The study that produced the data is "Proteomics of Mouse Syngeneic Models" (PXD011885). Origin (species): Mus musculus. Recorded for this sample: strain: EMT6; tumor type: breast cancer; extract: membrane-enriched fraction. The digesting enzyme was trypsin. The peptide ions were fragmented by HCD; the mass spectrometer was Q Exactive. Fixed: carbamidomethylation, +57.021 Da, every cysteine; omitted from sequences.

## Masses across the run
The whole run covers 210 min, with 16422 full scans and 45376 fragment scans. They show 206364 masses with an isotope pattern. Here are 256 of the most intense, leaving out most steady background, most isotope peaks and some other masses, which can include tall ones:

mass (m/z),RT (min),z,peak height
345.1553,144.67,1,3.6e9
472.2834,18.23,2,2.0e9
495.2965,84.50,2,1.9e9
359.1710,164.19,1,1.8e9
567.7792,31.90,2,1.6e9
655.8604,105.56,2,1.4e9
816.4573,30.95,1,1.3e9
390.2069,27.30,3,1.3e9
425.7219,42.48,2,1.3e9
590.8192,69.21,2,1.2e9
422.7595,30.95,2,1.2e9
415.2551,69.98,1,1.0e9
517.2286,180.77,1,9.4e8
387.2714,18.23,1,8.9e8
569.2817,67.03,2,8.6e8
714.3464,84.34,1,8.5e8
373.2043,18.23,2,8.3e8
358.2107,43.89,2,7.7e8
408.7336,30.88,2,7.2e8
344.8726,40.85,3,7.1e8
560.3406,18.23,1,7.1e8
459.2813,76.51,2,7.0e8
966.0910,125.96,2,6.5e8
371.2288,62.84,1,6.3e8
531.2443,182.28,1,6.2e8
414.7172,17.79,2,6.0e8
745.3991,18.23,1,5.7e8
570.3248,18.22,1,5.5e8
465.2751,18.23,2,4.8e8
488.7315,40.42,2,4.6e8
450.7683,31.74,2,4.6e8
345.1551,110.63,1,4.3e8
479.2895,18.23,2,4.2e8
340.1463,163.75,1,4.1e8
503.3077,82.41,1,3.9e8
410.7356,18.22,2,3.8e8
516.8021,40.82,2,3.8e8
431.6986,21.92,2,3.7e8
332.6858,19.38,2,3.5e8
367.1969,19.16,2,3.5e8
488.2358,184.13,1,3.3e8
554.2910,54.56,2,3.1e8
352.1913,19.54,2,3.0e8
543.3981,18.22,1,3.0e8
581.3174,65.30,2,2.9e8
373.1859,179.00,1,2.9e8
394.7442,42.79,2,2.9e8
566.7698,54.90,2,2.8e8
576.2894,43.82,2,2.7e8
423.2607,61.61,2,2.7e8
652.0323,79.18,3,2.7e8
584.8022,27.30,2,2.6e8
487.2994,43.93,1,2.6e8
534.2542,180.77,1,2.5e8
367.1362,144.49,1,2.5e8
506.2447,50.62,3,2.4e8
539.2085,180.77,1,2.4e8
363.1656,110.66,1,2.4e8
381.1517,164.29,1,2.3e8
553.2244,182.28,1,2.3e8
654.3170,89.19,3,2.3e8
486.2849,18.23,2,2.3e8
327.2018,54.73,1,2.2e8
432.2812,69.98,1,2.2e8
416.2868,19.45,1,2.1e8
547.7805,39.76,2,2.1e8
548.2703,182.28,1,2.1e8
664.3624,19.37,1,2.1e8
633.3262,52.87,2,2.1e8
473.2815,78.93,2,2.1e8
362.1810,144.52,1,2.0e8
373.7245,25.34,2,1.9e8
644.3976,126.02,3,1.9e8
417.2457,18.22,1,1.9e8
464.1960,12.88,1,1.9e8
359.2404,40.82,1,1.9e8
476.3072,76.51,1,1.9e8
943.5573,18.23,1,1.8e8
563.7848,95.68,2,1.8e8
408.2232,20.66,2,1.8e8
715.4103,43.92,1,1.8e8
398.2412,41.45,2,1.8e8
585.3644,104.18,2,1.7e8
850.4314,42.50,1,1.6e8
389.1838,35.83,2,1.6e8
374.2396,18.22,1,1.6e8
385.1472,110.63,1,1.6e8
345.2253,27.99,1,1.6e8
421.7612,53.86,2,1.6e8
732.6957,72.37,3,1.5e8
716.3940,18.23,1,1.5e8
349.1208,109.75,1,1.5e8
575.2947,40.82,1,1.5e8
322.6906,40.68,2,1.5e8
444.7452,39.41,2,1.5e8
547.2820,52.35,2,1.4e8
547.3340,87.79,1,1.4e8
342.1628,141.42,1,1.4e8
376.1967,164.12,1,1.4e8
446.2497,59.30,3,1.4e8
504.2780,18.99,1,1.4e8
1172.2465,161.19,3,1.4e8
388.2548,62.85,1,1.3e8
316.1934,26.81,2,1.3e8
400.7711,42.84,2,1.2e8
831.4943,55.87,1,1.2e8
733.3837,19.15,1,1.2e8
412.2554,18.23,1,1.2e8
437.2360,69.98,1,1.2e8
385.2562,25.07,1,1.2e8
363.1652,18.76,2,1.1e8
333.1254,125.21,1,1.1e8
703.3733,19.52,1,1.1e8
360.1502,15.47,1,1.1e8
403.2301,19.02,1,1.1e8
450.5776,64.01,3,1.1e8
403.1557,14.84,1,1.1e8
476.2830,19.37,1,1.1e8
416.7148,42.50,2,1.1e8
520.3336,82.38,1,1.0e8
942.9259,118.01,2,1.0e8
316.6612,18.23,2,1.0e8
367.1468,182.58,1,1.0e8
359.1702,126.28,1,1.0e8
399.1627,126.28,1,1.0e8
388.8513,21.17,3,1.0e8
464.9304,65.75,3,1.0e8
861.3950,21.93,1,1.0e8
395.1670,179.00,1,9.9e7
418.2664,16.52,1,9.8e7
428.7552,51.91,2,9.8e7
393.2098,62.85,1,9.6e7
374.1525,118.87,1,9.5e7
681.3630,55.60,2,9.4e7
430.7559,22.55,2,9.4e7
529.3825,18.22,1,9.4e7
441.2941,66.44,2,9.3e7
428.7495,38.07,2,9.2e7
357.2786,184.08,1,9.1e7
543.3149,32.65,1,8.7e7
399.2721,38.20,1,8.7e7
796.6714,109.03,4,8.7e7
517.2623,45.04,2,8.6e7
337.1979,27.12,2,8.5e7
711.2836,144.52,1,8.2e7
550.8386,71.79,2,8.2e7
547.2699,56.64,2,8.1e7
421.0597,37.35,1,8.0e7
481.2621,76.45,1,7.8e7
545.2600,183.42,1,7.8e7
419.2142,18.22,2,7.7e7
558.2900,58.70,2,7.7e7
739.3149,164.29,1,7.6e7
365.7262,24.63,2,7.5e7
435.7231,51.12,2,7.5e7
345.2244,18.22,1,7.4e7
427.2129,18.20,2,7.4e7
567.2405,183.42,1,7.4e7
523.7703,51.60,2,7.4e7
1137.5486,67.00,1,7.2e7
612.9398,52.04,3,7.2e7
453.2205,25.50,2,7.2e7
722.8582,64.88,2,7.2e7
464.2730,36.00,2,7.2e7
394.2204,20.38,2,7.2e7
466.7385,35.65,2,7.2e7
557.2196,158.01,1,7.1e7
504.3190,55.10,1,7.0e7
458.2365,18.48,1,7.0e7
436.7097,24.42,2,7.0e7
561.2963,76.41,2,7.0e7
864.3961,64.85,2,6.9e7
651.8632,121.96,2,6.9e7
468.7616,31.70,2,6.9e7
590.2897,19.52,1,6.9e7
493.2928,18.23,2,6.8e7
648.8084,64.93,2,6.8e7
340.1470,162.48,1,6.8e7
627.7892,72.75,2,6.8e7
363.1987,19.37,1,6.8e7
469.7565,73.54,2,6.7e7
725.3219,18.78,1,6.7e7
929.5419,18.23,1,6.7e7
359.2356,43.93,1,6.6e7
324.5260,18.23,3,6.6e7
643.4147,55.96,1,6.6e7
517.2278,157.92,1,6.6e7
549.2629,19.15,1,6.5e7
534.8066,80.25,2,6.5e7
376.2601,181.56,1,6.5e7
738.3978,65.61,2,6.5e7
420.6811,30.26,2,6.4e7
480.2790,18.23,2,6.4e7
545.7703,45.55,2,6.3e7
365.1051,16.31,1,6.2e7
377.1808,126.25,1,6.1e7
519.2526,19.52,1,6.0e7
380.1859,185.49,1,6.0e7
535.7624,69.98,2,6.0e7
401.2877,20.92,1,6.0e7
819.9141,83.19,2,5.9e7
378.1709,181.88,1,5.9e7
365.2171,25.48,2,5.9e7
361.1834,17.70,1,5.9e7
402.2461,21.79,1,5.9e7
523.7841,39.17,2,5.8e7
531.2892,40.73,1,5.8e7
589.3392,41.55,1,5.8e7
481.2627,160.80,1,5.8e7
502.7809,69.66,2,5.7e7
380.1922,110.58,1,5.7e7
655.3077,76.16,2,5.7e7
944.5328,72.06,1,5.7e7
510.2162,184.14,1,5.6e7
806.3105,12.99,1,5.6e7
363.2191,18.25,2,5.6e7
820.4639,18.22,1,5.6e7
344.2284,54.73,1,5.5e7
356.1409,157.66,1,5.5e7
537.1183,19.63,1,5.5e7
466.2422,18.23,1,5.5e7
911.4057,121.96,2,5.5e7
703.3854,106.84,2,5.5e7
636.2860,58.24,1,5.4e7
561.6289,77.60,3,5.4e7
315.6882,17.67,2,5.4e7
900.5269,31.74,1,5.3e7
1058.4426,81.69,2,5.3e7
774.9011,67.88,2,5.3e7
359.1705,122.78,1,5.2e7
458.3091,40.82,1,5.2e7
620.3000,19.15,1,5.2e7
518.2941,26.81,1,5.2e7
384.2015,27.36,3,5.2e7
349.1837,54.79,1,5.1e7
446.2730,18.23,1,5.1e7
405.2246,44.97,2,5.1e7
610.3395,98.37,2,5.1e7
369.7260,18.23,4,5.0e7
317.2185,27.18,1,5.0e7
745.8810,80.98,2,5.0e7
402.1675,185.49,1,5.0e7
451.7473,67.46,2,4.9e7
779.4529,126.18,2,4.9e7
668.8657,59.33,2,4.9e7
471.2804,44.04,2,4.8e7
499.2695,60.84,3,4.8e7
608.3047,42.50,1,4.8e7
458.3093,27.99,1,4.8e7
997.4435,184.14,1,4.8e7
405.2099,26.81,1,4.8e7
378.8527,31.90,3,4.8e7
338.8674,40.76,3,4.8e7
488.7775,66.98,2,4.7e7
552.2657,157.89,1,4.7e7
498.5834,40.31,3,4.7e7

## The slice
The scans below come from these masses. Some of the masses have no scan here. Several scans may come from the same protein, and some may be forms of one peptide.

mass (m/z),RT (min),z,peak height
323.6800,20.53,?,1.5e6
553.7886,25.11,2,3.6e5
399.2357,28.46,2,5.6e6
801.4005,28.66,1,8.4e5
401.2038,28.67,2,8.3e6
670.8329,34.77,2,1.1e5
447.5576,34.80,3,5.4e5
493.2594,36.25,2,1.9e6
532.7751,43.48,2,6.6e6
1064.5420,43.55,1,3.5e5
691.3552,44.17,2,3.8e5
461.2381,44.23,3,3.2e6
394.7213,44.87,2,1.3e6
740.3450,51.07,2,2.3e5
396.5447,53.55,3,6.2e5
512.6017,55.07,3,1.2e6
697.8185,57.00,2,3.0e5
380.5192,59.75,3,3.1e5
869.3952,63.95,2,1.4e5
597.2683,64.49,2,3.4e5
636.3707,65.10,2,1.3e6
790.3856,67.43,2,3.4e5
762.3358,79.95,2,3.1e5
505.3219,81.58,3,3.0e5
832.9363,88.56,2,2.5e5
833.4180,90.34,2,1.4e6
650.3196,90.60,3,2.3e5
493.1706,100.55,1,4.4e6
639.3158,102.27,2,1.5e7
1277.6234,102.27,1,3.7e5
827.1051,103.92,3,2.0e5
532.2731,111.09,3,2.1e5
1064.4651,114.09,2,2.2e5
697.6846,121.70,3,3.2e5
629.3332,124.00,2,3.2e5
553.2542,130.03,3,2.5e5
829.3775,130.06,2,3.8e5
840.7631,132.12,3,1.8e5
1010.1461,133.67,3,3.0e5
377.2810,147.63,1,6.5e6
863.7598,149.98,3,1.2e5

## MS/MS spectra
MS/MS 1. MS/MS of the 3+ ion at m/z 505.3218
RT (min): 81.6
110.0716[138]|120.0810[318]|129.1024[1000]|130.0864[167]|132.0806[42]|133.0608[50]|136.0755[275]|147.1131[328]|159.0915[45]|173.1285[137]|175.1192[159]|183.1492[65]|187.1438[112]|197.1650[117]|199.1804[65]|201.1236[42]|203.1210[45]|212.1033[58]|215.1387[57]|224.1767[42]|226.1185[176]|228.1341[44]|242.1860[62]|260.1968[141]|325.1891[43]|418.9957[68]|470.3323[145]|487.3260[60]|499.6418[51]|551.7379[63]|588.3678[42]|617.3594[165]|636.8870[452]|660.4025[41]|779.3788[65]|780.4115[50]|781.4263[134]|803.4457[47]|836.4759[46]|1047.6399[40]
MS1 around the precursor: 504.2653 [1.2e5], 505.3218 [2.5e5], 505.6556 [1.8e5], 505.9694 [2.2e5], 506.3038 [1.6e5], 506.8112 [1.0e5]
Assignment: KLPQVEHVLPLLK
Estimated probability: 99%
From: Exosome RNA helicase MTR4 (Mtrex, Q9CZU3)
Assigned peaks: {"147.1131": "y1+ +K", "260.1968": "y2+ +L", "187.1438": "y3++ +L", "470.3323": "y4+ +P", "636.8870": "y11++", "242.1860": "b2+ +KL", "129.1024": "y1-H2O+", "130.0864": "y1-NH3+", "224.1767": "b2-H2O+", "499.6418": "precursor-NH3+++", "325.1891": "internal PQV", "110.0716": "imm H"}

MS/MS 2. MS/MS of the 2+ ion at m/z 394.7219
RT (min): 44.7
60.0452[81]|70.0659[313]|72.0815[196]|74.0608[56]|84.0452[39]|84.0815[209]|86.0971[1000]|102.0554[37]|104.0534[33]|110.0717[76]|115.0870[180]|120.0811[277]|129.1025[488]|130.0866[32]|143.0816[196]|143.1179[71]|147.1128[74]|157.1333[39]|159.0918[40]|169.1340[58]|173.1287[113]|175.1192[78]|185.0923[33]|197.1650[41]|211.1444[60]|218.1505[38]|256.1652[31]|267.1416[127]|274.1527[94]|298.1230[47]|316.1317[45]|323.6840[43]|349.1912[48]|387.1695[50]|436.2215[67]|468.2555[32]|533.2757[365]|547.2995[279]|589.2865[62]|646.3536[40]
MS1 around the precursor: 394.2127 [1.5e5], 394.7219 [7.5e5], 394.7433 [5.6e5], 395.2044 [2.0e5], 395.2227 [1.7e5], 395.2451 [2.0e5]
Assignment: AALPSMAK
Estimated probability: 99%
From: a variant or close relative of Putative gag-pol protein (gag-pol, A0A346I7J8)
Assigned peaks: {"147.1128": "y1+ +K", "218.1505": "y2+ +A", "349.1912": "y3+ +M", "436.2215": "y4+ +S", "533.2757": "y5+ +P", "267.1416": "y5++", "646.3536": "y6+ +L", "323.6840": "y6++", "143.0816": "b2+ +AA", "256.1652": "b3+ +L", "129.1025": "y1-H2O+", "130.0866": "y1-NH3+", "115.0870": "a2+", "185.0923": "internal PS", "211.1444": "internal LP", "298.1230": "internal PSM-H2O", "316.1317": "internal PSM", "387.1695": "internal PSMA", "60.0452": "imm S", "70.0659": "imm P", "84.0815": "imm K-NH3", "86.0971": "imm L/I", "104.0534": "imm M"}

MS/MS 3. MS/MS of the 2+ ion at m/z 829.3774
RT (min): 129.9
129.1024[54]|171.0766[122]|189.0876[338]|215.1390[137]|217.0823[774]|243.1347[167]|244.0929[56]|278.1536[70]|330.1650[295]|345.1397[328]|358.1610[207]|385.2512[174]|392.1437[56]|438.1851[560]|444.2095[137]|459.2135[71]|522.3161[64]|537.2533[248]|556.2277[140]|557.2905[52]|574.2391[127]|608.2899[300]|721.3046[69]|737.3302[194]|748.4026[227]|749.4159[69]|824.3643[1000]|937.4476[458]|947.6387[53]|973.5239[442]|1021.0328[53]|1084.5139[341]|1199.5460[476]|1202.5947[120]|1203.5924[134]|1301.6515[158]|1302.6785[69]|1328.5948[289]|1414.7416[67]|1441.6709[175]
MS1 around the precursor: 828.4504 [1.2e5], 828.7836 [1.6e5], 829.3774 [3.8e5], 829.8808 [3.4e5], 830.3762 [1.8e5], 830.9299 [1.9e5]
Assignment: SELEDFLSEAVCMK
Estimated probability: 99%
From: Tyrosine-protein kinase receptor UFO (Axl, Q00993)
Assigned peaks: {"278.1536": "y2+ +MK", "438.1851": "y3+ +C", "537.2533": "y4+ +V", "608.2899": "y5+ +A", "737.3302": "y6+ +E", "824.3643": "y7+ +S", "937.4476": "y8+ +L", "1084.5139": "y9+ +F", "1199.5460": "y10+ +D", "1328.5948": "y11+ +E", "1441.6709": "y12+ +L", "217.0823": "b2+ +SE", "330.1650": "b3+ +L", "459.2135": "b4+ +E", "574.2391": "b5+ +D", "721.3046": "b6+ +F", "129.1024": "y1-H2O+", "556.2277": "b5-H2O+", "189.0876": "a2+", "215.1390": "internal EL-CO", "243.1347": "internal EL", "358.1610": "internal LED", "392.1437": "internal EDF"}

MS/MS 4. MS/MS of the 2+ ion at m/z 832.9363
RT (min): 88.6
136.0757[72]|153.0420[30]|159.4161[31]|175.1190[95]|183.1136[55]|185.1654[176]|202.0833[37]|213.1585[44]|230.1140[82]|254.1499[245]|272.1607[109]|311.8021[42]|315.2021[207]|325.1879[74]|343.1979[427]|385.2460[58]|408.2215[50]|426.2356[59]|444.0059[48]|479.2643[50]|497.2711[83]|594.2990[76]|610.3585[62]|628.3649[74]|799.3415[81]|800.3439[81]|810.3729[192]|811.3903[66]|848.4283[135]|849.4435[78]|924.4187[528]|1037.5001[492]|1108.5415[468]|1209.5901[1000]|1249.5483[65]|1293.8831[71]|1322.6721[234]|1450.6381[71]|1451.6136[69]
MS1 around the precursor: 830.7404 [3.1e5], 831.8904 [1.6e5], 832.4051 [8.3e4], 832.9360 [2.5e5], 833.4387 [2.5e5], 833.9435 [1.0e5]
Assignment: LSAAITALNSESNFAR
Estimated probability: 99%
From: Citrate synthase, mitochondrial (Cs, Q9CZU6)
Assigned peaks: {"175.1190": "y1+ +R", "594.2990": "y5+", "810.3729": "y7+ +SE", "924.4187": "y8+ +N", "1037.5001": "y9+ +L", "1108.5415": "y10+ +A", "1209.5901": "y11+ +T", "1322.6721": "y12+ +I", "272.1607": "b3+ +LSA", "343.1979": "b4+ +A", "628.3649": "b7+ +ITA", "183.1136": "b2-H2O+", "254.1499": "b3-H2O+", "325.1879": "b4-H2O+", "610.3585": "b7-H2O+", "315.2021": "a4+", "202.0833": "internal NS", "230.1140": "internal SAA"}

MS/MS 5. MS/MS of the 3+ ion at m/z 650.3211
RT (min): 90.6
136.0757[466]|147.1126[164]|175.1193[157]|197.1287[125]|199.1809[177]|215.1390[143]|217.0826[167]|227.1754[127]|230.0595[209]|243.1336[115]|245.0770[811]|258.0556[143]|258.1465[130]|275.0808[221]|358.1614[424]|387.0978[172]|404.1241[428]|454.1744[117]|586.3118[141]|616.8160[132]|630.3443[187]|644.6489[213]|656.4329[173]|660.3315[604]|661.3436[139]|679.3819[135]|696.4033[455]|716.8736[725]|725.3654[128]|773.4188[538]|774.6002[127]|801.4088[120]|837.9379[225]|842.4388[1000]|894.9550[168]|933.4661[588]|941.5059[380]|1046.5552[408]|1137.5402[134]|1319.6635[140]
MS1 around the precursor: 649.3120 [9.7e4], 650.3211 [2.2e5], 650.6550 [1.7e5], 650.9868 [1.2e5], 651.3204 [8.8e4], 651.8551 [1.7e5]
Assignment: CNEIISWLDKNQTAEK
Estimated probability: 99%
From: Heat shock cognate 71 kDa protein (Hspa8, P63017)
Assigned peaks: {"147.1126": "y1+ +K", "933.4661": "y8+", "1046.5552": "y9+ +L", "616.8160": "y10++ +W", "1319.6635": "y11+ +S", "660.3315": "y11++", "716.8736": "y12++ +I", "773.4188": "y13++ +I", "837.9379": "y14++ +E", "894.9550": "y15++ +N", "275.0808": "b2+ +CN", "404.1241": "b3+ +E", "258.1465": "y2-H2O+", "801.4088": "y7-NH3+", "258.0556": "b2-NH3+", "387.0978": "b3-NH3+", "644.6489": "precursor-NH3+++", "199.1809": "internal II-CO", "215.1390": "internal EI-CO", "227.1754": "internal II", "243.1336": "internal EI"}

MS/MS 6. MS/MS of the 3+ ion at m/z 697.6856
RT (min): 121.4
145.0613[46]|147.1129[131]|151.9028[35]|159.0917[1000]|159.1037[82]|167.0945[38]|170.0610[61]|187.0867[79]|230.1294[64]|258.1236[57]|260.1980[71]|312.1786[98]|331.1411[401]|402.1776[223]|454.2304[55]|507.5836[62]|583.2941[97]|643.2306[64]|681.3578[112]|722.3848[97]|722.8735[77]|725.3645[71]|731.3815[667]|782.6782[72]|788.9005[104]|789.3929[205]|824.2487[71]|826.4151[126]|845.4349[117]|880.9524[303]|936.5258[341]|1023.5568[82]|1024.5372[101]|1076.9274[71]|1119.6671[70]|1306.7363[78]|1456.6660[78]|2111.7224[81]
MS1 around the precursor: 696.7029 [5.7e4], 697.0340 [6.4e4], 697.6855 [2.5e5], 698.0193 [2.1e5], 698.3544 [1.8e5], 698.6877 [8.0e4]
Assignment: SGWAIDPFGHSPTMAYLLK
Estimated probability: 99%
From: Alpha-mannosidase 2 (Man2a1, P27046)
Assigned peaks: {"147.1129": "y1+ +K", "260.1980": "y2+ +L", "936.5258": "y8+", "1023.5568": "y9+ +S", "731.3815": "y13++", "788.9005": "y14++ +D", "845.4349": "y15++ +I", "880.9524": "y16++ +A", "145.0613": "b2+ +SG", "331.1411": "b3+ +W", "402.1776": "b4+ +A", "722.3848": "y13-H2O++", "722.8735": "y13-NH3++", "230.1294": "internal WA-CO", "258.1236": "internal WA", "159.0917": "imm W"}

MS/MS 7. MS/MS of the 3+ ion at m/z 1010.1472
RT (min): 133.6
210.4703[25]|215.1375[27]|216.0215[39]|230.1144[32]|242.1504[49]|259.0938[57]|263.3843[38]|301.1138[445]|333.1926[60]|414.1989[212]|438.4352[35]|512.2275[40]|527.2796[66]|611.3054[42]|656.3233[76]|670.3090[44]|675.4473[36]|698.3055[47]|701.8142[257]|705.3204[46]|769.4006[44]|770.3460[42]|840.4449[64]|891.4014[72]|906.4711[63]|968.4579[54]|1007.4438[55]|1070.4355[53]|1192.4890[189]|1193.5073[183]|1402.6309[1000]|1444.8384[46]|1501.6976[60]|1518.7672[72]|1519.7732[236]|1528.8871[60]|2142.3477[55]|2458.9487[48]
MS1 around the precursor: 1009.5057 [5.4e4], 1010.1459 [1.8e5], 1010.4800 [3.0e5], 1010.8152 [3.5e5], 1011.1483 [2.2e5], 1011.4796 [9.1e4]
Assignment: DGQILELADNTQTQVPLGEDWQDEWK
Estimated probability: 90%
From: Tyrosine-protein kinase receptor UFO (Axl, Q00993)
Assigned peaks: {"333.1926": "y2+ +WK", "705.3204": "y5+ +QDE", "891.4014": "y6+ +W", "1192.4890": "y9+ +GED", "1402.6309": "y11+ +PL", "701.8142": "y11++", "1501.6976": "y12+ +V", "301.1138": "b3+ +DGQ", "414.1989": "b4+ +I", "527.2796": "b5+ +L", "656.3233": "b6+ +E", "769.4006": "b7+ +L", "840.4449": "b8+ +A", "230.1144": "internal TQ", "242.1504": "internal QI"}

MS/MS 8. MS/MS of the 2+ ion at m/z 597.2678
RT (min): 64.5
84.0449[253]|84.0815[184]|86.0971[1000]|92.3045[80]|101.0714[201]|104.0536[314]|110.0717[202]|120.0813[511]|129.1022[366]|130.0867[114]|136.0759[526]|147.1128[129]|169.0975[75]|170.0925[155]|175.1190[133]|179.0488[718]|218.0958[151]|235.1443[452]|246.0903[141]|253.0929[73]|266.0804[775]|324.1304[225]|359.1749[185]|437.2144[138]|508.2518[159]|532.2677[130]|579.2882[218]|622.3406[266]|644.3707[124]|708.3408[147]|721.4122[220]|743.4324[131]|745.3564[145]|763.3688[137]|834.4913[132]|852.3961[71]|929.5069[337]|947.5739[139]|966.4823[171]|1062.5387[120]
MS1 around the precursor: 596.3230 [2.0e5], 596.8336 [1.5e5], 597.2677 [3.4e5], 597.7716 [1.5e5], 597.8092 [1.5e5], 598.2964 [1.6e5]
Assignment: DHAIAATTFSC
Estimated probability: 99%
From: Myeloid-associated differentiation marker (Myadm, O35682)
Assigned peaks: {"179.0488": "y1+ +C", "266.0804": "y2+ +S", "253.0929": "b2+ +DH", "324.1304": "b3+ +A", "437.2144": "b4+ +I", "508.2518": "b5+ +A", "579.2882": "b6+ +A", "852.3961": "y8-H2O+", "763.3688": "b8-H2O+", "86.0971": "imm L/I", "110.0717": "imm H", "120.0813": "imm F"}

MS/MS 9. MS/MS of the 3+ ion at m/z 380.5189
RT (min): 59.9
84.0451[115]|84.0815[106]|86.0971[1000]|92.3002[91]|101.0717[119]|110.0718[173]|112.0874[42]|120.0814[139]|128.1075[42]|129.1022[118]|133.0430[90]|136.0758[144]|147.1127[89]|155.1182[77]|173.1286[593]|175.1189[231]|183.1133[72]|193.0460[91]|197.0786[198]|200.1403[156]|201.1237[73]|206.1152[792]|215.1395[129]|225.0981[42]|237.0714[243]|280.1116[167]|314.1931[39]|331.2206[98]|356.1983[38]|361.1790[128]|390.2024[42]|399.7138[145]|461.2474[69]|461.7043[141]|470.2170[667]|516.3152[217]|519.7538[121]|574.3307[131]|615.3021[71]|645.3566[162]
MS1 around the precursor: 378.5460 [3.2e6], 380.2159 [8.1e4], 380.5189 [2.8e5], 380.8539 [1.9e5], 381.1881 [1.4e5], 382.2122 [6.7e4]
Assignment: TVCFWDRR
Estimated probability: 99%
From: Myeloid-associated differentiation marker (Myadm, O35682)
Assigned peaks: {"175.1189": "y1+ +R", "331.2206": "y2+ +R", "390.2024": "y5++ +FWD", "470.2170": "y6++ +C", "519.7538": "y7++ +V", "201.1237": "b2+ +TV", "314.1931": "y2-NH3+", "615.3021": "y4-NH3+", "461.7043": "y6-NH3++", "183.1133": "b2-H2O+", "173.1286": "a2+", "112.0874": "imm R-NH3", "120.0814": "imm F", "133.0430": "imm C(cam)"}

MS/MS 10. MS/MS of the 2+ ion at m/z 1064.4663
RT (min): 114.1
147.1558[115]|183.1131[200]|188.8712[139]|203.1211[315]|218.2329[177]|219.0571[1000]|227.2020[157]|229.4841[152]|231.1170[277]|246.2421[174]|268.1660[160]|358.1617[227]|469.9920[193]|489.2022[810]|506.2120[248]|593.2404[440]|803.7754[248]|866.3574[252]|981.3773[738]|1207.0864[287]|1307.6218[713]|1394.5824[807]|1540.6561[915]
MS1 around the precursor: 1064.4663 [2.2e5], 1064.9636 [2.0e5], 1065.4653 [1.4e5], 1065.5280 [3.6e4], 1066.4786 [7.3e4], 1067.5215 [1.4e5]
Assignment: MVEEVFNNAIDCLSDEDK
Estimated probability: 90%
From: Exosome RNA helicase MTR4 (Mtrex, Q9CZU3)
Assigned peaks: {"506.2120": "y4+", "593.2404": "y5+ +S", "866.3574": "y7+ +CL", "981.3773": "y8+ +D", "1540.6561": "y13+", "231.1170": "b2+ +MV", "489.2022": "b4+ +EE", "203.1211": "a2+", "358.1617": "internal VEE"}

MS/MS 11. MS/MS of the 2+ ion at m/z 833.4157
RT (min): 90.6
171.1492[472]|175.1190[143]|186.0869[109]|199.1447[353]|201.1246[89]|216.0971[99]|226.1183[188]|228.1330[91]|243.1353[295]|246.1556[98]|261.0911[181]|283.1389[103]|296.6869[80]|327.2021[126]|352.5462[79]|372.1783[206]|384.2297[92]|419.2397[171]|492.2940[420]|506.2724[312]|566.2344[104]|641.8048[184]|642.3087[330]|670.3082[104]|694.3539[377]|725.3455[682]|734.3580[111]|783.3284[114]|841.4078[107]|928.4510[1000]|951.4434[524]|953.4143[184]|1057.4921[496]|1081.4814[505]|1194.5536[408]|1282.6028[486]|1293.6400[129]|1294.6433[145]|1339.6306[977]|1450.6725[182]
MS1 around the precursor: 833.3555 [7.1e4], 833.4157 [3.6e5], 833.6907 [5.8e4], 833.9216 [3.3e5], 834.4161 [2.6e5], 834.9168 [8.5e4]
Assignment: VVQGPQESFSDFVAR
Estimated probability: 99%
From: human endogenous retrovirus K endopeptidase (gag, Q61213)
Assigned peaks: {"175.1190": "y1+ +R", "246.1556": "y2+ +A", "492.2940": "y4+ +FV", "694.3539": "y6+ +SD", "841.4078": "y7+ +F", "928.4510": "y8+ +S", "1057.4921": "y9+ +E", "1282.6028": "y11+ +PQ", "641.8048": "y11++", "1339.6306": "y12+ +G", "670.3082": "y12++", "734.3580": "y13++ +Q", "199.1447": "b2+ +VV", "327.2021": "b3+ +Q", "384.2297": "b4+ +G", "1450.6725": "y13-NH3+", "725.3455": "y13-H2O++", "171.1492": "a2+", "186.0869": "internal QG", "226.1183": "internal PQ", "228.1330": "internal VQ", "283.1389": "internal QGP"}

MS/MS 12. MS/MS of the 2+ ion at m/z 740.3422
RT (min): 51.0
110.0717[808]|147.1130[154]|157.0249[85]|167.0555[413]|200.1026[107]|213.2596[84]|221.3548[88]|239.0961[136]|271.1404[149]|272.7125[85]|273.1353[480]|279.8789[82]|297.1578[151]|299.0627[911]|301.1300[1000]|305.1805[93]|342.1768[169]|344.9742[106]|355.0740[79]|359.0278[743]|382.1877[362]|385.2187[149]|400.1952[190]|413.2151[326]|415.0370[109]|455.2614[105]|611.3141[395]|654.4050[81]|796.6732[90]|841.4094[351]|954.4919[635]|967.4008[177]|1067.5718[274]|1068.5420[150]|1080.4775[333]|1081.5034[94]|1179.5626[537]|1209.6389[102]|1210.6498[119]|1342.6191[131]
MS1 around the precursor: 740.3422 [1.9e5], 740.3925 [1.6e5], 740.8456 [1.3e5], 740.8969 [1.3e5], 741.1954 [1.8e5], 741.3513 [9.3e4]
Assignment: HYVIAESDEMSAK
Estimated probability: 99%
From: UDP-N-acetylglucosamine transferase subunit ALG14 (Alg14, Q9D081)
Assigned peaks: {"147.1130": "y1+ +K", "305.1805": "y3+ +SA", "967.4008": "y9+", "1080.4775": "y10+ +I", "1179.5626": "y11+ +V", "1342.6191": "y12+ +Y", "301.1300": "b2+ +HY", "400.1952": "b3+ +V", "382.1877": "b3-H2O+", "273.1353": "a2+", "110.0717": "imm H"}
Probably co-isolated: AAGAAAIITEPEHTK, charge 2, m/z 740.40; its peaks: b3+ 200.1026, b4+ 271.1404, b5+ 342.1768, y3+ 385.2187, b6+ 413.2151, y5+ 611.3141, y7+ 841.4094, y8+ 954.4919, y9+ 1067.5718, y11+ 1209.6389

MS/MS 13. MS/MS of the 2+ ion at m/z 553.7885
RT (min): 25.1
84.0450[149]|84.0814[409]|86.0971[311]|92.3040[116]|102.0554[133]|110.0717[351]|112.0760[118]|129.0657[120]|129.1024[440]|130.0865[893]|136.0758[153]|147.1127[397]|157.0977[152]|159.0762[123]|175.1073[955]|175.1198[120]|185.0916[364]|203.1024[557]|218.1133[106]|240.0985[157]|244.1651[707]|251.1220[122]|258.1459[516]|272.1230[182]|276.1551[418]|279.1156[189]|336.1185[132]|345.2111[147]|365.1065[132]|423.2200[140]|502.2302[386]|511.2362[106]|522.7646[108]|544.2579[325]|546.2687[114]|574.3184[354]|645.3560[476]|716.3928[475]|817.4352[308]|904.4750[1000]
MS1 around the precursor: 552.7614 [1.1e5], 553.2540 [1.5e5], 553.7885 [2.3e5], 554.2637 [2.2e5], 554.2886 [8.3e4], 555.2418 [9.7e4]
Assignment: TTSTAAASATPK
Estimated probability: 99%
From: G-protein-signaling modulator 2 (Gpsm2, Q8VDU0)
Assigned peaks: {"147.1127": "y1+ +K", "244.1651": "y2+ +P", "345.2111": "y3+ +T", "574.3184": "y6+ +ASA", "645.3560": "y7+ +A", "716.3928": "y8+ +A", "817.4352": "y9+ +T", "904.4750": "y10+ +S", "203.1024": "b2+ +TT", "129.1024": "y1-H2O+", "130.0865": "y1-NH3+", "185.0916": "b2-H2O+", "272.1230": "b3-H2O+", "175.1073": "a2+", "159.0762": "internal AS", "84.0814": "imm K-NH3"}

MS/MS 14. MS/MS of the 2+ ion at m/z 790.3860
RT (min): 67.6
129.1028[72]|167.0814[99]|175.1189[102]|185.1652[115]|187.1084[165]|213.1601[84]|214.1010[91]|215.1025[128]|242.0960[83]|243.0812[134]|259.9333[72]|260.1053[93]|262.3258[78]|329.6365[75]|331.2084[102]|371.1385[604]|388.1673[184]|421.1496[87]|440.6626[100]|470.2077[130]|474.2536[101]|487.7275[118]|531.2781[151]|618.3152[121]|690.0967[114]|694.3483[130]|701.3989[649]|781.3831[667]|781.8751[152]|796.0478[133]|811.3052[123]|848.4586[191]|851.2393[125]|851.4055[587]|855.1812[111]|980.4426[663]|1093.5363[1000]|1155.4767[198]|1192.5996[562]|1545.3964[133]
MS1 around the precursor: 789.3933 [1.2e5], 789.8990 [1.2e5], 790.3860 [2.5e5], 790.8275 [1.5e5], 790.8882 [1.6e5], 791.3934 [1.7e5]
Assignment: QMQVLESCTATVGR
Estimated probability: 99%
From: Large ribosomal subunit protein uL2m (Mrpl2, Q9D773)
Assigned peaks: {"175.1189": "y1+ +R", "331.2084": "y3+ +VG", "851.4055": "y8+", "980.4426": "y9+ +E", "1093.5363": "y10+ +L", "1192.5996": "y11+ +V", "260.1053": "b2+ +QM", "388.1673": "b3+ +Q", "242.0960": "b2-H2O+", "243.0812": "b2-NH3+", "371.1385": "b3-NH3+", "470.2077": "b4-NH3+", "781.3831": "precursor-H2O++", "781.8751": "precursor-NH3++", "185.1652": "internal VL-CO", "213.1601": "internal VL"}

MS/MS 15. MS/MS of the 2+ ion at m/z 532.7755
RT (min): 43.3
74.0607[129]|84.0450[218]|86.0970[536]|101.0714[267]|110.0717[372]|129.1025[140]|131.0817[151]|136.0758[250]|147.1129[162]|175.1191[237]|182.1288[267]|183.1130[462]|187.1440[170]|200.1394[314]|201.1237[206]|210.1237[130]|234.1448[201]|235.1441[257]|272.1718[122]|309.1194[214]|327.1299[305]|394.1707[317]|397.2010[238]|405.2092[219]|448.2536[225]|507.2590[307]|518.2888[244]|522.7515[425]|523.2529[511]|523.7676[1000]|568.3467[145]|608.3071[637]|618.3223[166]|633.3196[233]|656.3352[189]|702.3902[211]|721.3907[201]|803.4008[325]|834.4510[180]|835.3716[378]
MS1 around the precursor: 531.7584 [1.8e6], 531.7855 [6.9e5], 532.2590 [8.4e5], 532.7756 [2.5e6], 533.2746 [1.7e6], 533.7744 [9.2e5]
Assignment: QGGTLTLCSK
Estimated probability: 99%
From: human endogenous retrovirus K endopeptidase (gag, Q61213)
Assigned peaks: {"147.1129": "y1+ +K", "234.1448": "y2+ +S", "394.1707": "y3+ +C", "507.2590": "y4+ +L", "608.3071": "y5+ +T", "721.3907": "y6+ +L", "129.1025": "y1-H2O+", "327.1299": "b4-NH3+", "101.0714": "a1+", "523.7676": "precursor-H2O++", "74.0607": "imm T", "84.0450": "imm Q-NH3", "86.0970": "imm L/I"}

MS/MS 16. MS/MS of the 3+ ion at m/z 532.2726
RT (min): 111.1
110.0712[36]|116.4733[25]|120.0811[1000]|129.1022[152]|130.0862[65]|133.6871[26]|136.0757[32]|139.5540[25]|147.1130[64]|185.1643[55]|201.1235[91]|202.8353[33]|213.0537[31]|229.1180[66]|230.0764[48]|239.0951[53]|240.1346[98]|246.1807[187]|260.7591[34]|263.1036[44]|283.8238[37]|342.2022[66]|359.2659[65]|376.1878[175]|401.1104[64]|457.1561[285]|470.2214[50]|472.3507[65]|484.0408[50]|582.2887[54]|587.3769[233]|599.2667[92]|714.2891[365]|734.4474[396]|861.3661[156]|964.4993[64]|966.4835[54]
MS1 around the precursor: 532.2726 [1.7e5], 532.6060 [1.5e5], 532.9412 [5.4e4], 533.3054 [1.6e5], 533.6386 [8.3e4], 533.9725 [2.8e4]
Assignment: KEPDEDFFDILVK
Estimated probability: 99%
From: G-protein-signaling modulator 2 (Gpsm2, Q8VDU0)
Assigned peaks: {"147.1130": "y1+ +K", "246.1807": "y2+ +V", "359.2659": "y3+ +L", "472.3507": "y4+ +I", "587.3769": "y5+ +D", "734.4474": "y6+ +F", "470.2214": "b4+", "599.2667": "b5+ +E", "714.2891": "b6+ +D", "861.3661": "b7+ +F", "129.1022": "y1-H2O+", "130.0862": "y1-NH3+", "240.1346": "b2-H2O+", "201.1235": "internal DI-CO", "229.1180": "internal DI", "263.1036": "internal DF", "342.2022": "internal DIL", "376.1878": "internal FDI", "457.1561": "internal PDED", "120.0811": "imm F"}

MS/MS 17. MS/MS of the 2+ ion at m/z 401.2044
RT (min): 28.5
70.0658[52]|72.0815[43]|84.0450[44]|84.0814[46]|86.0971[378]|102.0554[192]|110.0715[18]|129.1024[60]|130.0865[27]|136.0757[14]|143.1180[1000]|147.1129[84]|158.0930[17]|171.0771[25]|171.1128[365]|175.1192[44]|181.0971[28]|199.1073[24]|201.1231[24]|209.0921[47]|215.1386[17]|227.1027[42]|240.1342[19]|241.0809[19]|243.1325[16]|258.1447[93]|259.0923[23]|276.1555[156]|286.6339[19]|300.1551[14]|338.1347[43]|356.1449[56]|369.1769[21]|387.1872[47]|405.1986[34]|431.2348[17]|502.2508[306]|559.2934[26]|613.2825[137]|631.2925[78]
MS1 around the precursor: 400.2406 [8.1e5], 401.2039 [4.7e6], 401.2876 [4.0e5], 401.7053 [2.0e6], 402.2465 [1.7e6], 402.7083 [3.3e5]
Assignment: GLEPEEK
Estimated probability: 99%
From: Putative gag-pol protein (gag-pol, A0A346I7J8)
Assigned peaks: {"147.1129": "y1+ +K", "276.1555": "y2+ +E", "405.1986": "y3+ +E", "502.2508": "y4+ +P", "631.2925": "y5+ +E", "171.1128": "b2+ +GL", "300.1551": "b3+ +E", "129.1024": "y1-H2O+", "130.0865": "y1-NH3+", "258.1447": "y2-H2O+", "387.1872": "y3-H2O+", "613.2825": "y5-H2O+", "143.1180": "a2+", "199.1073": "internal EP-CO", "209.0921": "internal EP-H2O", "215.1386": "internal LE-CO", "227.1027": "internal EP", "241.0809": "internal EE-H2O", "243.1325": "internal LE", "259.0923": "internal EE", "338.1347": "internal EPE-H2O", "356.1449": "internal EPE", "70.0658": "imm P", "84.0450": "imm E-H2O", "84.0814": "imm K-NH3", "86.0971": "imm L/I", "102.0554": "imm E"}

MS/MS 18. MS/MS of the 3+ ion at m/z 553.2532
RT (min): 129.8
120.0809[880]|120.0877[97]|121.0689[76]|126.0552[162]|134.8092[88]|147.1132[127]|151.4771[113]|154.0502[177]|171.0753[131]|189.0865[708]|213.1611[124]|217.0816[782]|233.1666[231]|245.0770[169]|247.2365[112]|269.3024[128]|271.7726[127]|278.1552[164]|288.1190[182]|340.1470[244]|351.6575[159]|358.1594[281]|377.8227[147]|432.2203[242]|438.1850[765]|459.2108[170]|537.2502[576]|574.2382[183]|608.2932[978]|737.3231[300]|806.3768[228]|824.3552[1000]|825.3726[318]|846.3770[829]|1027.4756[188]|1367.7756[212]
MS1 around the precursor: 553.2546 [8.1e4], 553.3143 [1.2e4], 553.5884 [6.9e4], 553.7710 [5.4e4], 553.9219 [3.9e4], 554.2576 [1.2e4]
The same neutral mass as scan 3, at another charge and at about the same time. The peaks in common include that scan's b4+, b5+, y2+, y3+, y4+, y5+, y6+ and y7+.
Assignment: SELEDFLSEAVCMK
Estimated probability: 99%
From: Tyrosine-protein kinase receptor UFO (Axl, Q00993)
Assigned peaks: {"147.1132": "y1+ +K", "278.1552": "y2+ +M", "438.1850": "y3+ +C", "537.2502": "y4+ +V", "608.2932": "y5+ +A", "737.3231": "y6+ +E", "824.3552": "y7+ +S", "217.0816": "b2+ +SE", "459.2108": "b4+ +LE", "574.2382": "b5+ +D", "189.0865": "a2+", "245.0770": "internal ED", "288.1190": "internal SEA", "358.1594": "internal LED", "120.0809": "imm F"}

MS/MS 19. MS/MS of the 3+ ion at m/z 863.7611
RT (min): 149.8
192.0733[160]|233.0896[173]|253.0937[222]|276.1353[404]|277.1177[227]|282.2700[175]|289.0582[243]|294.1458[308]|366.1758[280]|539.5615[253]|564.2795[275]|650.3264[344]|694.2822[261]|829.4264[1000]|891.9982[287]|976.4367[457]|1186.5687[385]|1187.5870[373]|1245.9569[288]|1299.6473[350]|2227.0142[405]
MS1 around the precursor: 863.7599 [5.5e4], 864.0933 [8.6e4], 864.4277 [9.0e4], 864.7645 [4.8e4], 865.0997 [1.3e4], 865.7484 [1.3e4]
Assignment: DHLPTPGEEPLILMCGPPPMIQF
Estimated probability: 90%
From: NADH-cytochrome b5 reductase 3 (Cyb5r3, Q9DCN2)
Assigned peaks: {"294.1458": "y2+ +QF", "829.4264": "y7+", "253.0937": "b2+ +DH", "366.1758": "b3+ +L", "564.2795": "b5+ +PT", "976.4367": "b9+", "1186.5687": "b11+ +PL", "1299.6473": "b12+ +I", "650.3264": "b12++", "276.1353": "y2-H2O+", "277.1177": "y2-NH3+"}

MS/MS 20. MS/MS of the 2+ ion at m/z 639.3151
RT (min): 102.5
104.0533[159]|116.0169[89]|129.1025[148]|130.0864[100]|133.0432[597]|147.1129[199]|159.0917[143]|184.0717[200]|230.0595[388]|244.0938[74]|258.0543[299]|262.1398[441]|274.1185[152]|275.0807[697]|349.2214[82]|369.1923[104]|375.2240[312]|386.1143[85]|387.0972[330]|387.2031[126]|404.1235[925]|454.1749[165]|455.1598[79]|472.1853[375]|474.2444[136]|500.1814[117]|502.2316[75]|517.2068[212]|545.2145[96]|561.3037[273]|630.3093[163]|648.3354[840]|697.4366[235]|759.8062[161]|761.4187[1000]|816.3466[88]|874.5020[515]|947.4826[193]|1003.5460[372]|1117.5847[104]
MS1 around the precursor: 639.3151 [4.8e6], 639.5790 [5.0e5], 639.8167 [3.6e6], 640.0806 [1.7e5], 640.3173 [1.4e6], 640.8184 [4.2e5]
Against scan 5, the neutral mass is about 671.33 Da lighter. Shared peaks include scan 5's b2+, b3+ and y1+. Moved by the same mass: scan 5's y8+ to 262.1398 (y2+ here), y9+ to 375.2240 (y3+ here), y11+ to 648.3354 (y5+ here).
Assignment: CNEIISWLDK
Estimated probability: 99%
From: Heat shock cognate 71 kDa protein (Hspa8, P63017)
Assigned peaks: {"147.1129": "y1+ +K", "262.1398": "y2+ +D", "375.2240": "y3+ +L", "561.3037": "y4+ +W", "648.3354": "y5+ +S", "761.4187": "y6+ +I", "874.5020": "y7+ +I", "1003.5460": "y8+ +E", "1117.5847": "y9+ +N", "275.0807": "b2+ +CN", "404.1235": "b3+ +E", "517.2068": "b4+ +I", "129.1025": "y1-H2O+", "130.0864": "y1-NH3+", "258.0543": "b2-NH3+", "386.1143": "b3-H2O+", "387.0972": "b3-NH3+", "500.1814": "b4-NH3+", "133.0432": "a1+", "630.3093": "precursor-H2O++", "244.0938": "internal NE", "274.1185": "internal SW", "369.1923": "internal ISW-H2O", "387.2031": "internal ISW", "502.2316": "internal SWLD", "159.0917": "imm W"}

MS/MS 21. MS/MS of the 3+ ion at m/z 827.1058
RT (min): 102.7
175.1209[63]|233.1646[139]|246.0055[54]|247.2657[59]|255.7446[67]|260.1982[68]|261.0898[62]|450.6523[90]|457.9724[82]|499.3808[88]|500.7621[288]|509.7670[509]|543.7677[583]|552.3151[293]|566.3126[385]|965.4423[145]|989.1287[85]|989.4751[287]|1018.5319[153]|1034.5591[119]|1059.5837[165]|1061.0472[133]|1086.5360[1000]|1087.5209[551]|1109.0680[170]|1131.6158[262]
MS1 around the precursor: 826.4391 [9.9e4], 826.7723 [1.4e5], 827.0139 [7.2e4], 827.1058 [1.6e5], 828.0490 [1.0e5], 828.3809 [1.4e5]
Assignment: unassigned

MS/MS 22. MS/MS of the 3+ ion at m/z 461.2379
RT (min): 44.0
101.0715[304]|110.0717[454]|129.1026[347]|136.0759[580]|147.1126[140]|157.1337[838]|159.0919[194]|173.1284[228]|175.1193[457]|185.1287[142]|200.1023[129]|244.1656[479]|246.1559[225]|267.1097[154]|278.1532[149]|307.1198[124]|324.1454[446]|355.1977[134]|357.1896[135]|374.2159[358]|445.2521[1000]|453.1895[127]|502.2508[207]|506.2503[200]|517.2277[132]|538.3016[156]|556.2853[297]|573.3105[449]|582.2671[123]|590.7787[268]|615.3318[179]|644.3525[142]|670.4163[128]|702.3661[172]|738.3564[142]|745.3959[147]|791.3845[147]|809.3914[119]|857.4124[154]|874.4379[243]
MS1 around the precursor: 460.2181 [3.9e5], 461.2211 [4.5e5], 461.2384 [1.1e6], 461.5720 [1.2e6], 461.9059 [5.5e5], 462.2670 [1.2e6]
Assignment: ALWHETAQAQAR
Estimated probability: 99%
From: human endogenous retrovirus K endopeptidase (gag, Q61213)
Assigned peaks: {"175.1193": "y1+ +R", "246.1559": "y2+ +A", "374.2159": "y3+ +Q", "445.2521": "y4+ +A", "573.3105": "y5+ +Q", "644.3525": "y6+ +A", "745.3959": "y7+ +T", "874.4379": "y8+ +E", "506.2503": "y9++ +H", "185.1287": "b2+ +AL", "738.3564": "b6+", "809.3914": "b7+ +A", "357.1896": "y3-NH3+", "556.2853": "y5-NH3+", "857.4124": "y8-NH3+", "590.7787": "y10-NH3++", "791.3845": "b7-H2O+", "157.1337": "a2+", "200.1023": "internal AQ", "267.1097": "internal HE", "324.1454": "internal WH", "453.1895": "internal WHE", "101.0715": "imm Q", "110.0717": "imm H", "159.0919": "imm W"}

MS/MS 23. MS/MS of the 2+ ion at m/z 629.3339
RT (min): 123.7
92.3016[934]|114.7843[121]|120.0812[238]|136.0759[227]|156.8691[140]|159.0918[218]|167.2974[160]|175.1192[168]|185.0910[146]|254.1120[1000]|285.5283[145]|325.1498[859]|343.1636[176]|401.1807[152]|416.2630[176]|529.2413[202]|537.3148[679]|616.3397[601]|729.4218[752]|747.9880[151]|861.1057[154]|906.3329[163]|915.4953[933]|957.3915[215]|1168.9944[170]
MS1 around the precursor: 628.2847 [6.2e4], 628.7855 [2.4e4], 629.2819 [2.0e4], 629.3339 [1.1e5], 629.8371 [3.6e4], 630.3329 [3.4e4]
Assignment: (+42.01)-AASAWLEAGLAR
Estimated probability: 99%
From: Phosphatidylglycerophosphatase and protein-tyrosine phosphatase 1 (Ptpmt1, Q66GT5)
Assigned peaks: {"175.1192": "y1+ +R", "416.2630": "y4+ +GLA", "616.3397": "y6+ +EA", "729.4218": "y7+ +L", "915.4953": "y8+ +W", "185.0910": "b2+ +(+42.01)-AA", "343.1636": "b4+ +SA", "529.2413": "b5+ +W", "254.1120": "b3-H2O+", "325.1498": "b4-H2O+", "159.0918": "imm W"}

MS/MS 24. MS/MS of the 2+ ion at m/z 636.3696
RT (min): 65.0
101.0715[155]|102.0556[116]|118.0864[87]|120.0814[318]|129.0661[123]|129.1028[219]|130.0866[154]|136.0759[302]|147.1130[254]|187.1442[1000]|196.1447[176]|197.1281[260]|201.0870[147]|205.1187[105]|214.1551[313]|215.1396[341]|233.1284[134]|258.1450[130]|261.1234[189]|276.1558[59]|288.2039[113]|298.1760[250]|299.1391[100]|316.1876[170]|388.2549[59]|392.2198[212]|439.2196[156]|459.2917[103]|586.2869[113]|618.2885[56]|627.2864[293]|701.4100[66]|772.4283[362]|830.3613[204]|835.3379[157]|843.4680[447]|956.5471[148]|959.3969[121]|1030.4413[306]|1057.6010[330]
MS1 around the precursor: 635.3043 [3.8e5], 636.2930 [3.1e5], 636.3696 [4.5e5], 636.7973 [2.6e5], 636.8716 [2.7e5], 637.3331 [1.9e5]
Assignment: TLTLAANQALQK
Estimated probability: 99%
From: a variant or close relative of Putative gag-pol protein (gag-pol, A0A346I7J8)
Assigned peaks: {"147.1130": "y1+ +K", "388.2549": "y3+ +LQ", "459.2917": "y4+ +A", "772.4283": "y7+ +ANQ", "843.4680": "y8+ +A", "956.5471": "y9+ +L", "1057.6010": "y10+ +T", "215.1396": "b2+ +TL", "316.1876": "b3+ +T", "129.1028": "y1-H2O+", "130.0866": "y1-NH3+", "258.1450": "y2-NH3+", "197.1281": "b2-H2O+", "298.1760": "b3-H2O+", "187.1442": "a2+", "101.0715": "imm Q"}
Probably co-isolated: QIAEEDFYEK, charge 2, m/z 636.30; its peaks: y2+ 276.1558, y3+ 439.2196, y4+ 586.2869, y6+ 830.3613, y7+ 959.3969, y8+ 1030.4413

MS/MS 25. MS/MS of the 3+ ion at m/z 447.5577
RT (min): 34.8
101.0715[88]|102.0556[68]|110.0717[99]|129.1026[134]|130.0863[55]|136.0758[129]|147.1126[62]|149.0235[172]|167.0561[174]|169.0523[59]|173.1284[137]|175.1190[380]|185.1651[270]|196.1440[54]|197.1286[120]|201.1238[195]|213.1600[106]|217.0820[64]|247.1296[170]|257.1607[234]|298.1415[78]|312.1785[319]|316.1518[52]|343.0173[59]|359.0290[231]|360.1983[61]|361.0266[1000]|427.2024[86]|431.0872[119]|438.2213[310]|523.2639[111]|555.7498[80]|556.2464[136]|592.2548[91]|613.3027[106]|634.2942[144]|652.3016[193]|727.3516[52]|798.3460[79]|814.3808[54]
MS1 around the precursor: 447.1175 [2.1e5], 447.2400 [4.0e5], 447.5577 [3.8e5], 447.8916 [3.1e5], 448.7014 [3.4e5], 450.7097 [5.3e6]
Assignment: VLQDASNSVDHR
Estimated probability: 99%
From: G-protein-signaling modulator 2 (Gpsm2, Q8VDU0)
Assigned peaks: {"175.1190": "y1+ +R", "312.1785": "y2+ +H", "427.2024": "y3+ +D", "613.3027": "y5+ +SV", "727.3516": "y6+ +N", "814.3808": "y7+ +S", "213.1600": "b2+ +VL", "555.7498": "y10-H2O++", "556.2464": "y10-NH3++", "185.1651": "a2+", "101.0715": "imm Q", "110.0717": "imm H"}

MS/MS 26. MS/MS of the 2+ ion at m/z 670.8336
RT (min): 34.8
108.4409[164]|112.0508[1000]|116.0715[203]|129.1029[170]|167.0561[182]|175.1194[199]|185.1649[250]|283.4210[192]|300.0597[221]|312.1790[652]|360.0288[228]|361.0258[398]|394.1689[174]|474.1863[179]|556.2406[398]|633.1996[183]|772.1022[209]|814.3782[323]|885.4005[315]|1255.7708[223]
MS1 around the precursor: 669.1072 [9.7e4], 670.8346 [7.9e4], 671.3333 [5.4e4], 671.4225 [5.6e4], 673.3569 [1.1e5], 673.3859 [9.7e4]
The same neutral mass as scan 25, in a different charge state and at about the same time. Shared peaks include scan 25's y1+, y2+ and y7+.
Assignment: VLQDASNSVDHR
Estimated probability: 90%
From: G-protein-signaling modulator 2 (Gpsm2, Q8VDU0)
Assigned peaks: {"175.1194": "y1+ +R", "312.1790": "y2+ +H", "814.3782": "y7+", "885.4005": "y8+ +A", "556.2406": "y10-NH3++", "185.1649": "a2+"}

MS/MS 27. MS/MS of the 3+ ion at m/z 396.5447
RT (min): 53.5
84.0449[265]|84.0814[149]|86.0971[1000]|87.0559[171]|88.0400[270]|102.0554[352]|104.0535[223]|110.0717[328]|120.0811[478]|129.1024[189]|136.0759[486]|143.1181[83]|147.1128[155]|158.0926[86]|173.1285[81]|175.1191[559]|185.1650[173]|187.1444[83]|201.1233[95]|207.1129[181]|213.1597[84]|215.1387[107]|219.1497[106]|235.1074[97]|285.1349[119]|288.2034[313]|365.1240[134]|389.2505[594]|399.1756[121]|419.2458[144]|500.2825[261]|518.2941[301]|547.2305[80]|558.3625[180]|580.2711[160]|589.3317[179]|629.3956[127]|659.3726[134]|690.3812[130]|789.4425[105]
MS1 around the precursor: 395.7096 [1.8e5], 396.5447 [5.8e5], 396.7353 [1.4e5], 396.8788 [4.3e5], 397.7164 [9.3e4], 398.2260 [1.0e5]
Assignment: NFHVTAETLR
Estimated probability: 99%
From: Putative gag-pol protein (gag-pol, A0A346I7J8)
Assigned peaks: {"175.1191": "y1+ +R", "288.2034": "y2+ +L", "389.2505": "y3+ +T", "518.2941": "y4+ +E", "589.3317": "y5+ +A", "690.3812": "y6+ +T", "789.4425": "y7+ +V", "399.1756": "b3+ +NFH", "158.0926": "y1-NH3+", "500.2825": "y4-H2O+", "87.0559": "a1+", "173.1285": "internal VT-CO", "187.1444": "internal TL-CO", "201.1233": "internal VT", "215.1387": "internal TL", "285.1349": "internal FH", "84.0449": "imm E-H2O", "86.0971": "imm L/I", "102.0554": "imm E", "110.0717": "imm H", "120.0811": "imm F"}

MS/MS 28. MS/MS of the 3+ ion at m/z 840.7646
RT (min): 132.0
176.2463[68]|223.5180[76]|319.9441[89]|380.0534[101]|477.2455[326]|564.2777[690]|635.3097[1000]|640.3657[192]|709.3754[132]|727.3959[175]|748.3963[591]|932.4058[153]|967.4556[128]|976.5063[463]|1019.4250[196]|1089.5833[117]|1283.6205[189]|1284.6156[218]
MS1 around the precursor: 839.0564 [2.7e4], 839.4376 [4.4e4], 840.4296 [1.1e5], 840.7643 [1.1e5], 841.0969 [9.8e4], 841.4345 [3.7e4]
Assignment: APSVSVVSPNTDEFLDLLASSQSR at M+1
Estimated probability: 90%
From: G-protein-signaling modulator 2 (Gpsm2, Q8VDU0)
Assigned peaks: {"477.2455": "y4+", "564.2777": "y5+ +S", "635.3097": "y6+ +A", "748.3963": "y7+ +L", "976.5063": "y9+ +DL", "1089.5833": "y10+ +L", "640.3657": "b7+", "727.3959": "b8+ +S", "1283.6205": "b13+", "709.3754": "b8-H2O+", "1284.6156": "b13+ isotope"}

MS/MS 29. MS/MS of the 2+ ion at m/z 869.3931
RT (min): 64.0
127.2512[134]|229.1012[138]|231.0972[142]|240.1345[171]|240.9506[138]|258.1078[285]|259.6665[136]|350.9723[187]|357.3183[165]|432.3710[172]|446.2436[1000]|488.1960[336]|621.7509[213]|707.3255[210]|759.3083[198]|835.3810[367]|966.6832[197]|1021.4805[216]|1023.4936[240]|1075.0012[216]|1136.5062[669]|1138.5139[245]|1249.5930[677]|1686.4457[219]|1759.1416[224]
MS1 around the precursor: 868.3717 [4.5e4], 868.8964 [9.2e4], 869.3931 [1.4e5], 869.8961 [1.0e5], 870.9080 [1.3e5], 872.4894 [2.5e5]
Assignment: TEQELDSVQCTPMAK at M+1
Estimated probability: 90%
From: Nucleus accumbens-associated protein 1 (Nacc1, Q7TSZ8)
Assigned peaks: {"446.2436": "y4+", "707.3255": "y6+ +CT", "835.3810": "y7+ +Q", "1021.4805": "y9+ +SV", "1136.5062": "y10+ +D", "1249.5930": "y11+ +L", "231.0972": "b2+ +TE", "488.1960": "b4+ +QE", "229.1012": "internal PM", "258.1078": "internal EQ"}

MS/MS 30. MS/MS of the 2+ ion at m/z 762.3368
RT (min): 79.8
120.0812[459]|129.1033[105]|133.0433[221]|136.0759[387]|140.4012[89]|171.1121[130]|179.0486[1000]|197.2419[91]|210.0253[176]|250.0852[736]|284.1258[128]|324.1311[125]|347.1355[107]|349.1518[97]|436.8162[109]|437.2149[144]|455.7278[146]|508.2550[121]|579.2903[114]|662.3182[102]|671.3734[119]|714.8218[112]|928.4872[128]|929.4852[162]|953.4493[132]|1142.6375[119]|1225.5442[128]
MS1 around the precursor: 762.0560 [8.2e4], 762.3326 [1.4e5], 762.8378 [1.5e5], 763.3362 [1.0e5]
Compared with scan 8, this peptide measures about 330.14 Da heavier. Recurring here: scan 8's b3+, b4+, b5+, b6+ and y1+.
Assignment: DHAIAATTFSCVAC
Estimated probability: 99%
From: Myeloid-associated differentiation marker (Myadm, O35682)
Assigned peaks: {"179.0486": "y1+ +C", "250.0852": "y2+ +A", "349.1518": "y3+ +V", "324.1311": "b3+ +DHA", "437.2149": "b4+ +I", "508.2550": "b5+ +A", "579.2903": "b6+ +A", "455.7278": "b9-H2O++", "171.1121": "internal VA", "120.0812": "imm F", "133.0433": "imm C(cam)"}

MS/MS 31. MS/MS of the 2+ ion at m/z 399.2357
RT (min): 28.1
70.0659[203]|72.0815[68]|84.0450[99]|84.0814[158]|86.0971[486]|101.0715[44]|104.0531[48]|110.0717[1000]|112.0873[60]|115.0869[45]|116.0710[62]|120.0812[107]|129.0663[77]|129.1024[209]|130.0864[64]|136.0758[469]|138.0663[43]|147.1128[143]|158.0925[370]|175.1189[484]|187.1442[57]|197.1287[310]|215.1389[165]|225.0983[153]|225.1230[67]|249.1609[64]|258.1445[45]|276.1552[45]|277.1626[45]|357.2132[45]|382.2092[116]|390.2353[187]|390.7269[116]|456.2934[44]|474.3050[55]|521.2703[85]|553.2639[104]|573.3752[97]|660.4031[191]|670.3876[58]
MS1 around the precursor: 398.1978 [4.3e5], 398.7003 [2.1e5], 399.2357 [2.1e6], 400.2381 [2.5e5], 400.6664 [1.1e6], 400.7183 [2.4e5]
Assignment: HSVVSIR
Estimated probability: 98%
From: Alpha-mannosidase 2 (Man2a1, P27046)
Assigned peaks: {"175.1189": "y1+ +R", "474.3050": "y4+ +VSI", "573.3752": "y5+ +V", "660.4031": "y6+ +S", "225.0983": "b2+ +HS", "158.0925": "y1-NH3+", "456.2934": "y4-H2O+", "390.7269": "precursor-NH3++", "72.0815": "imm V", "86.0971": "imm L/I", "110.0717": "imm H", "112.0873": "imm R-NH3"}

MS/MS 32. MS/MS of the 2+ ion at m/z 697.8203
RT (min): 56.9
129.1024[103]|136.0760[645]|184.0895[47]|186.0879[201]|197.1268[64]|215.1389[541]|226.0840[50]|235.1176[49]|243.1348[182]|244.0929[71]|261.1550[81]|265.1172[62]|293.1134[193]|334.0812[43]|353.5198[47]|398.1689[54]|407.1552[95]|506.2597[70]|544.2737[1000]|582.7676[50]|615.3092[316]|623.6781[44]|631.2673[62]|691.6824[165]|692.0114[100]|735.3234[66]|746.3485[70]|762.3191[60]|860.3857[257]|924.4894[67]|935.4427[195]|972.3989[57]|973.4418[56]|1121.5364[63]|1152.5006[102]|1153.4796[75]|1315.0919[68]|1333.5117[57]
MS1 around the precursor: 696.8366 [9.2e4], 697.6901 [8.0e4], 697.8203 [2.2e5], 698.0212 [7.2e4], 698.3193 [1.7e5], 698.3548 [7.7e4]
Assignment: EIYENMAPGENK
Estimated probability: 99%
From: 26S proteasome non-ATPase regulatory subunit 2 (Psmd2, Q8VDM4)
Assigned peaks: {"261.1550": "y2+ +NK", "544.2737": "y5+ +PGE", "615.3092": "y6+ +A", "746.3485": "y7+ +M", "860.3857": "y8+ +N", "1152.5006": "y10+ +YE", "243.1348": "b2+ +EI", "129.1024": "y1-H2O+", "972.3989": "y9-NH3+", "631.2673": "b5-H2O+", "762.3191": "b6-H2O+", "215.1389": "a2+", "265.1172": "internal YE-CO", "293.1134": "internal YE", "407.1552": "internal YEN", "136.0760": "imm Y"}
Probably co-isolated: QDGPLPKPHSVSLNDTETR, charge 3, m/z 697.69; its peaks: b2+ 244.0929, b4+ 398.1689, y4+ 506.2597, y6+ 735.3234, y8+ 935.4427, y10+ 1121.5364

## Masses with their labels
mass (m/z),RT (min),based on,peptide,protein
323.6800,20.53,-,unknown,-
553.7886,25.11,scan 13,TTSTAAASATPK,Gpsm2
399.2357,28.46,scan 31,HSVVSIR,Man2a1
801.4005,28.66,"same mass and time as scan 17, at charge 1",GLEPEEK,gag-pol
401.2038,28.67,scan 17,GLEPEEK,gag-pol
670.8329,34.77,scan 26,VLQDASNSVDHR,Gpsm2
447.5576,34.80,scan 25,VLQDASNSVDHR,Gpsm2
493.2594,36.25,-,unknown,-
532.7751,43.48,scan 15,QGGTLTLCSK,gag
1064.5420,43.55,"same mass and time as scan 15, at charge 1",QGGTLTLCSK,gag
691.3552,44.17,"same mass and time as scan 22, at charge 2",ALWHETAQAQAR,gag
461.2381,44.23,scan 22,ALWHETAQAQAR,gag
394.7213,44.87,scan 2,AALPSMAK,a variant or close relative of gag-pol
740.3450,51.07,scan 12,HYVIAESDEMSAK,Alg14
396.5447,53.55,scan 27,NFHVTAETLR,gag-pol
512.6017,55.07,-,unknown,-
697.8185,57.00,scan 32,EIYENMAPGENK,Psmd2
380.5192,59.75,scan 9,TVCFWDRR,Myadm
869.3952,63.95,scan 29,TEQELDSVQCTPMAK at M+1,Nacc1
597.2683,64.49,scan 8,DHAIAATTFSC,Myadm
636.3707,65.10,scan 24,TLTLAANQALQK,a variant or close relative of gag-pol
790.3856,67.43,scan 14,QMQVLESCTATVGR,Mrpl2
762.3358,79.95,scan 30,DHAIAATTFSCVAC,Myadm
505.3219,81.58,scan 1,KLPQVEHVLPLLK,Mtrex
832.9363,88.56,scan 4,LSAAITALNSESNFAR,Cs
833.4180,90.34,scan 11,VVQGPQESFSDFVAR,gag
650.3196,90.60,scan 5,CNEIISWLDKNQTAEK,Hspa8
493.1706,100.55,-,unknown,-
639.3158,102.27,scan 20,CNEIISWLDK,Hspa8
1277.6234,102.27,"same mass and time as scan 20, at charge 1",CNEIISWLDK,Hspa8
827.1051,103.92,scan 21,unknown,-
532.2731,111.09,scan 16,KEPDEDFFDILVK,Gpsm2
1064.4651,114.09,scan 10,MVEEVFNNAIDCLSDEDK,Mtrex
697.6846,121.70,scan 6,SGWAIDPFGHSPTMAYLLK,Man2a1
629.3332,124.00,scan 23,(+42.01)-AASAWLEAGLAR,Ptpmt1
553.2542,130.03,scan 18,SELEDFLSEAVCMK,Axl
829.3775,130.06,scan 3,SELEDFLSEAVCMK,Axl
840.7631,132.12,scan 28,APSVSVVSPNTDEFLDLLASSQSR at M+1,Gpsm2
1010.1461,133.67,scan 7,DGQILELADNTQTQVPLGEDWQDEWK,Axl
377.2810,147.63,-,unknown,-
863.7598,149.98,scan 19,DHLPTPGEEPLILMCGPPPMIQF,Cyb5r3

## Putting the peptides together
- Scans 1 and 10: 2 peptides of Exosome RNA helicase MTR4 (Mtrex, Q9CZU3). These scans cover residues 417-447 of its 1040 residues.
- Scans 2, 17, 24 and 27: 4 peptides of Putative gag-pol protein (gag-pol, A0A346I7J8) or of its close relatives.
- Scans 3, 7 and 18: 2 peptides of Tyrosine-protein kinase receptor UFO (Axl, Q00993). These scans cover residues 66-91 and 571-584 of its 888 residues.
- Scans 5 and 20: 2 peptides of Heat shock cognate 71 kDa protein (Hspa8, P63017). These scans cover residues 574-589 of its 646 residues.
- Scans 6 and 31: 2 peptides of Alpha-mannosidase 2 (Man2a1, P27046). These scans cover residues 283-301 and 661-667 of its 1150 residues.
- Scans 8, 9 and 30: 3 peptides of Myeloid-associated differentiation marker (Myadm, O35682). These scans cover residues 129-142 and 284-291 of its 320 residues.
- Scans 11, 15 and 22: 3 peptides of human endogenous retrovirus K endopeptidase (gag, Q61213). These scans cover residues 290-301, 364-378 and 479-488 of its 827 residues.
- Scans 13, 16, 25, 26 and 28: 4 peptides of G-protein-signaling modulator 2 (Gpsm2, Q8VDU0). These scans cover residues 464-475, 518-529, 533-556 and 591-603 of its 679 residues.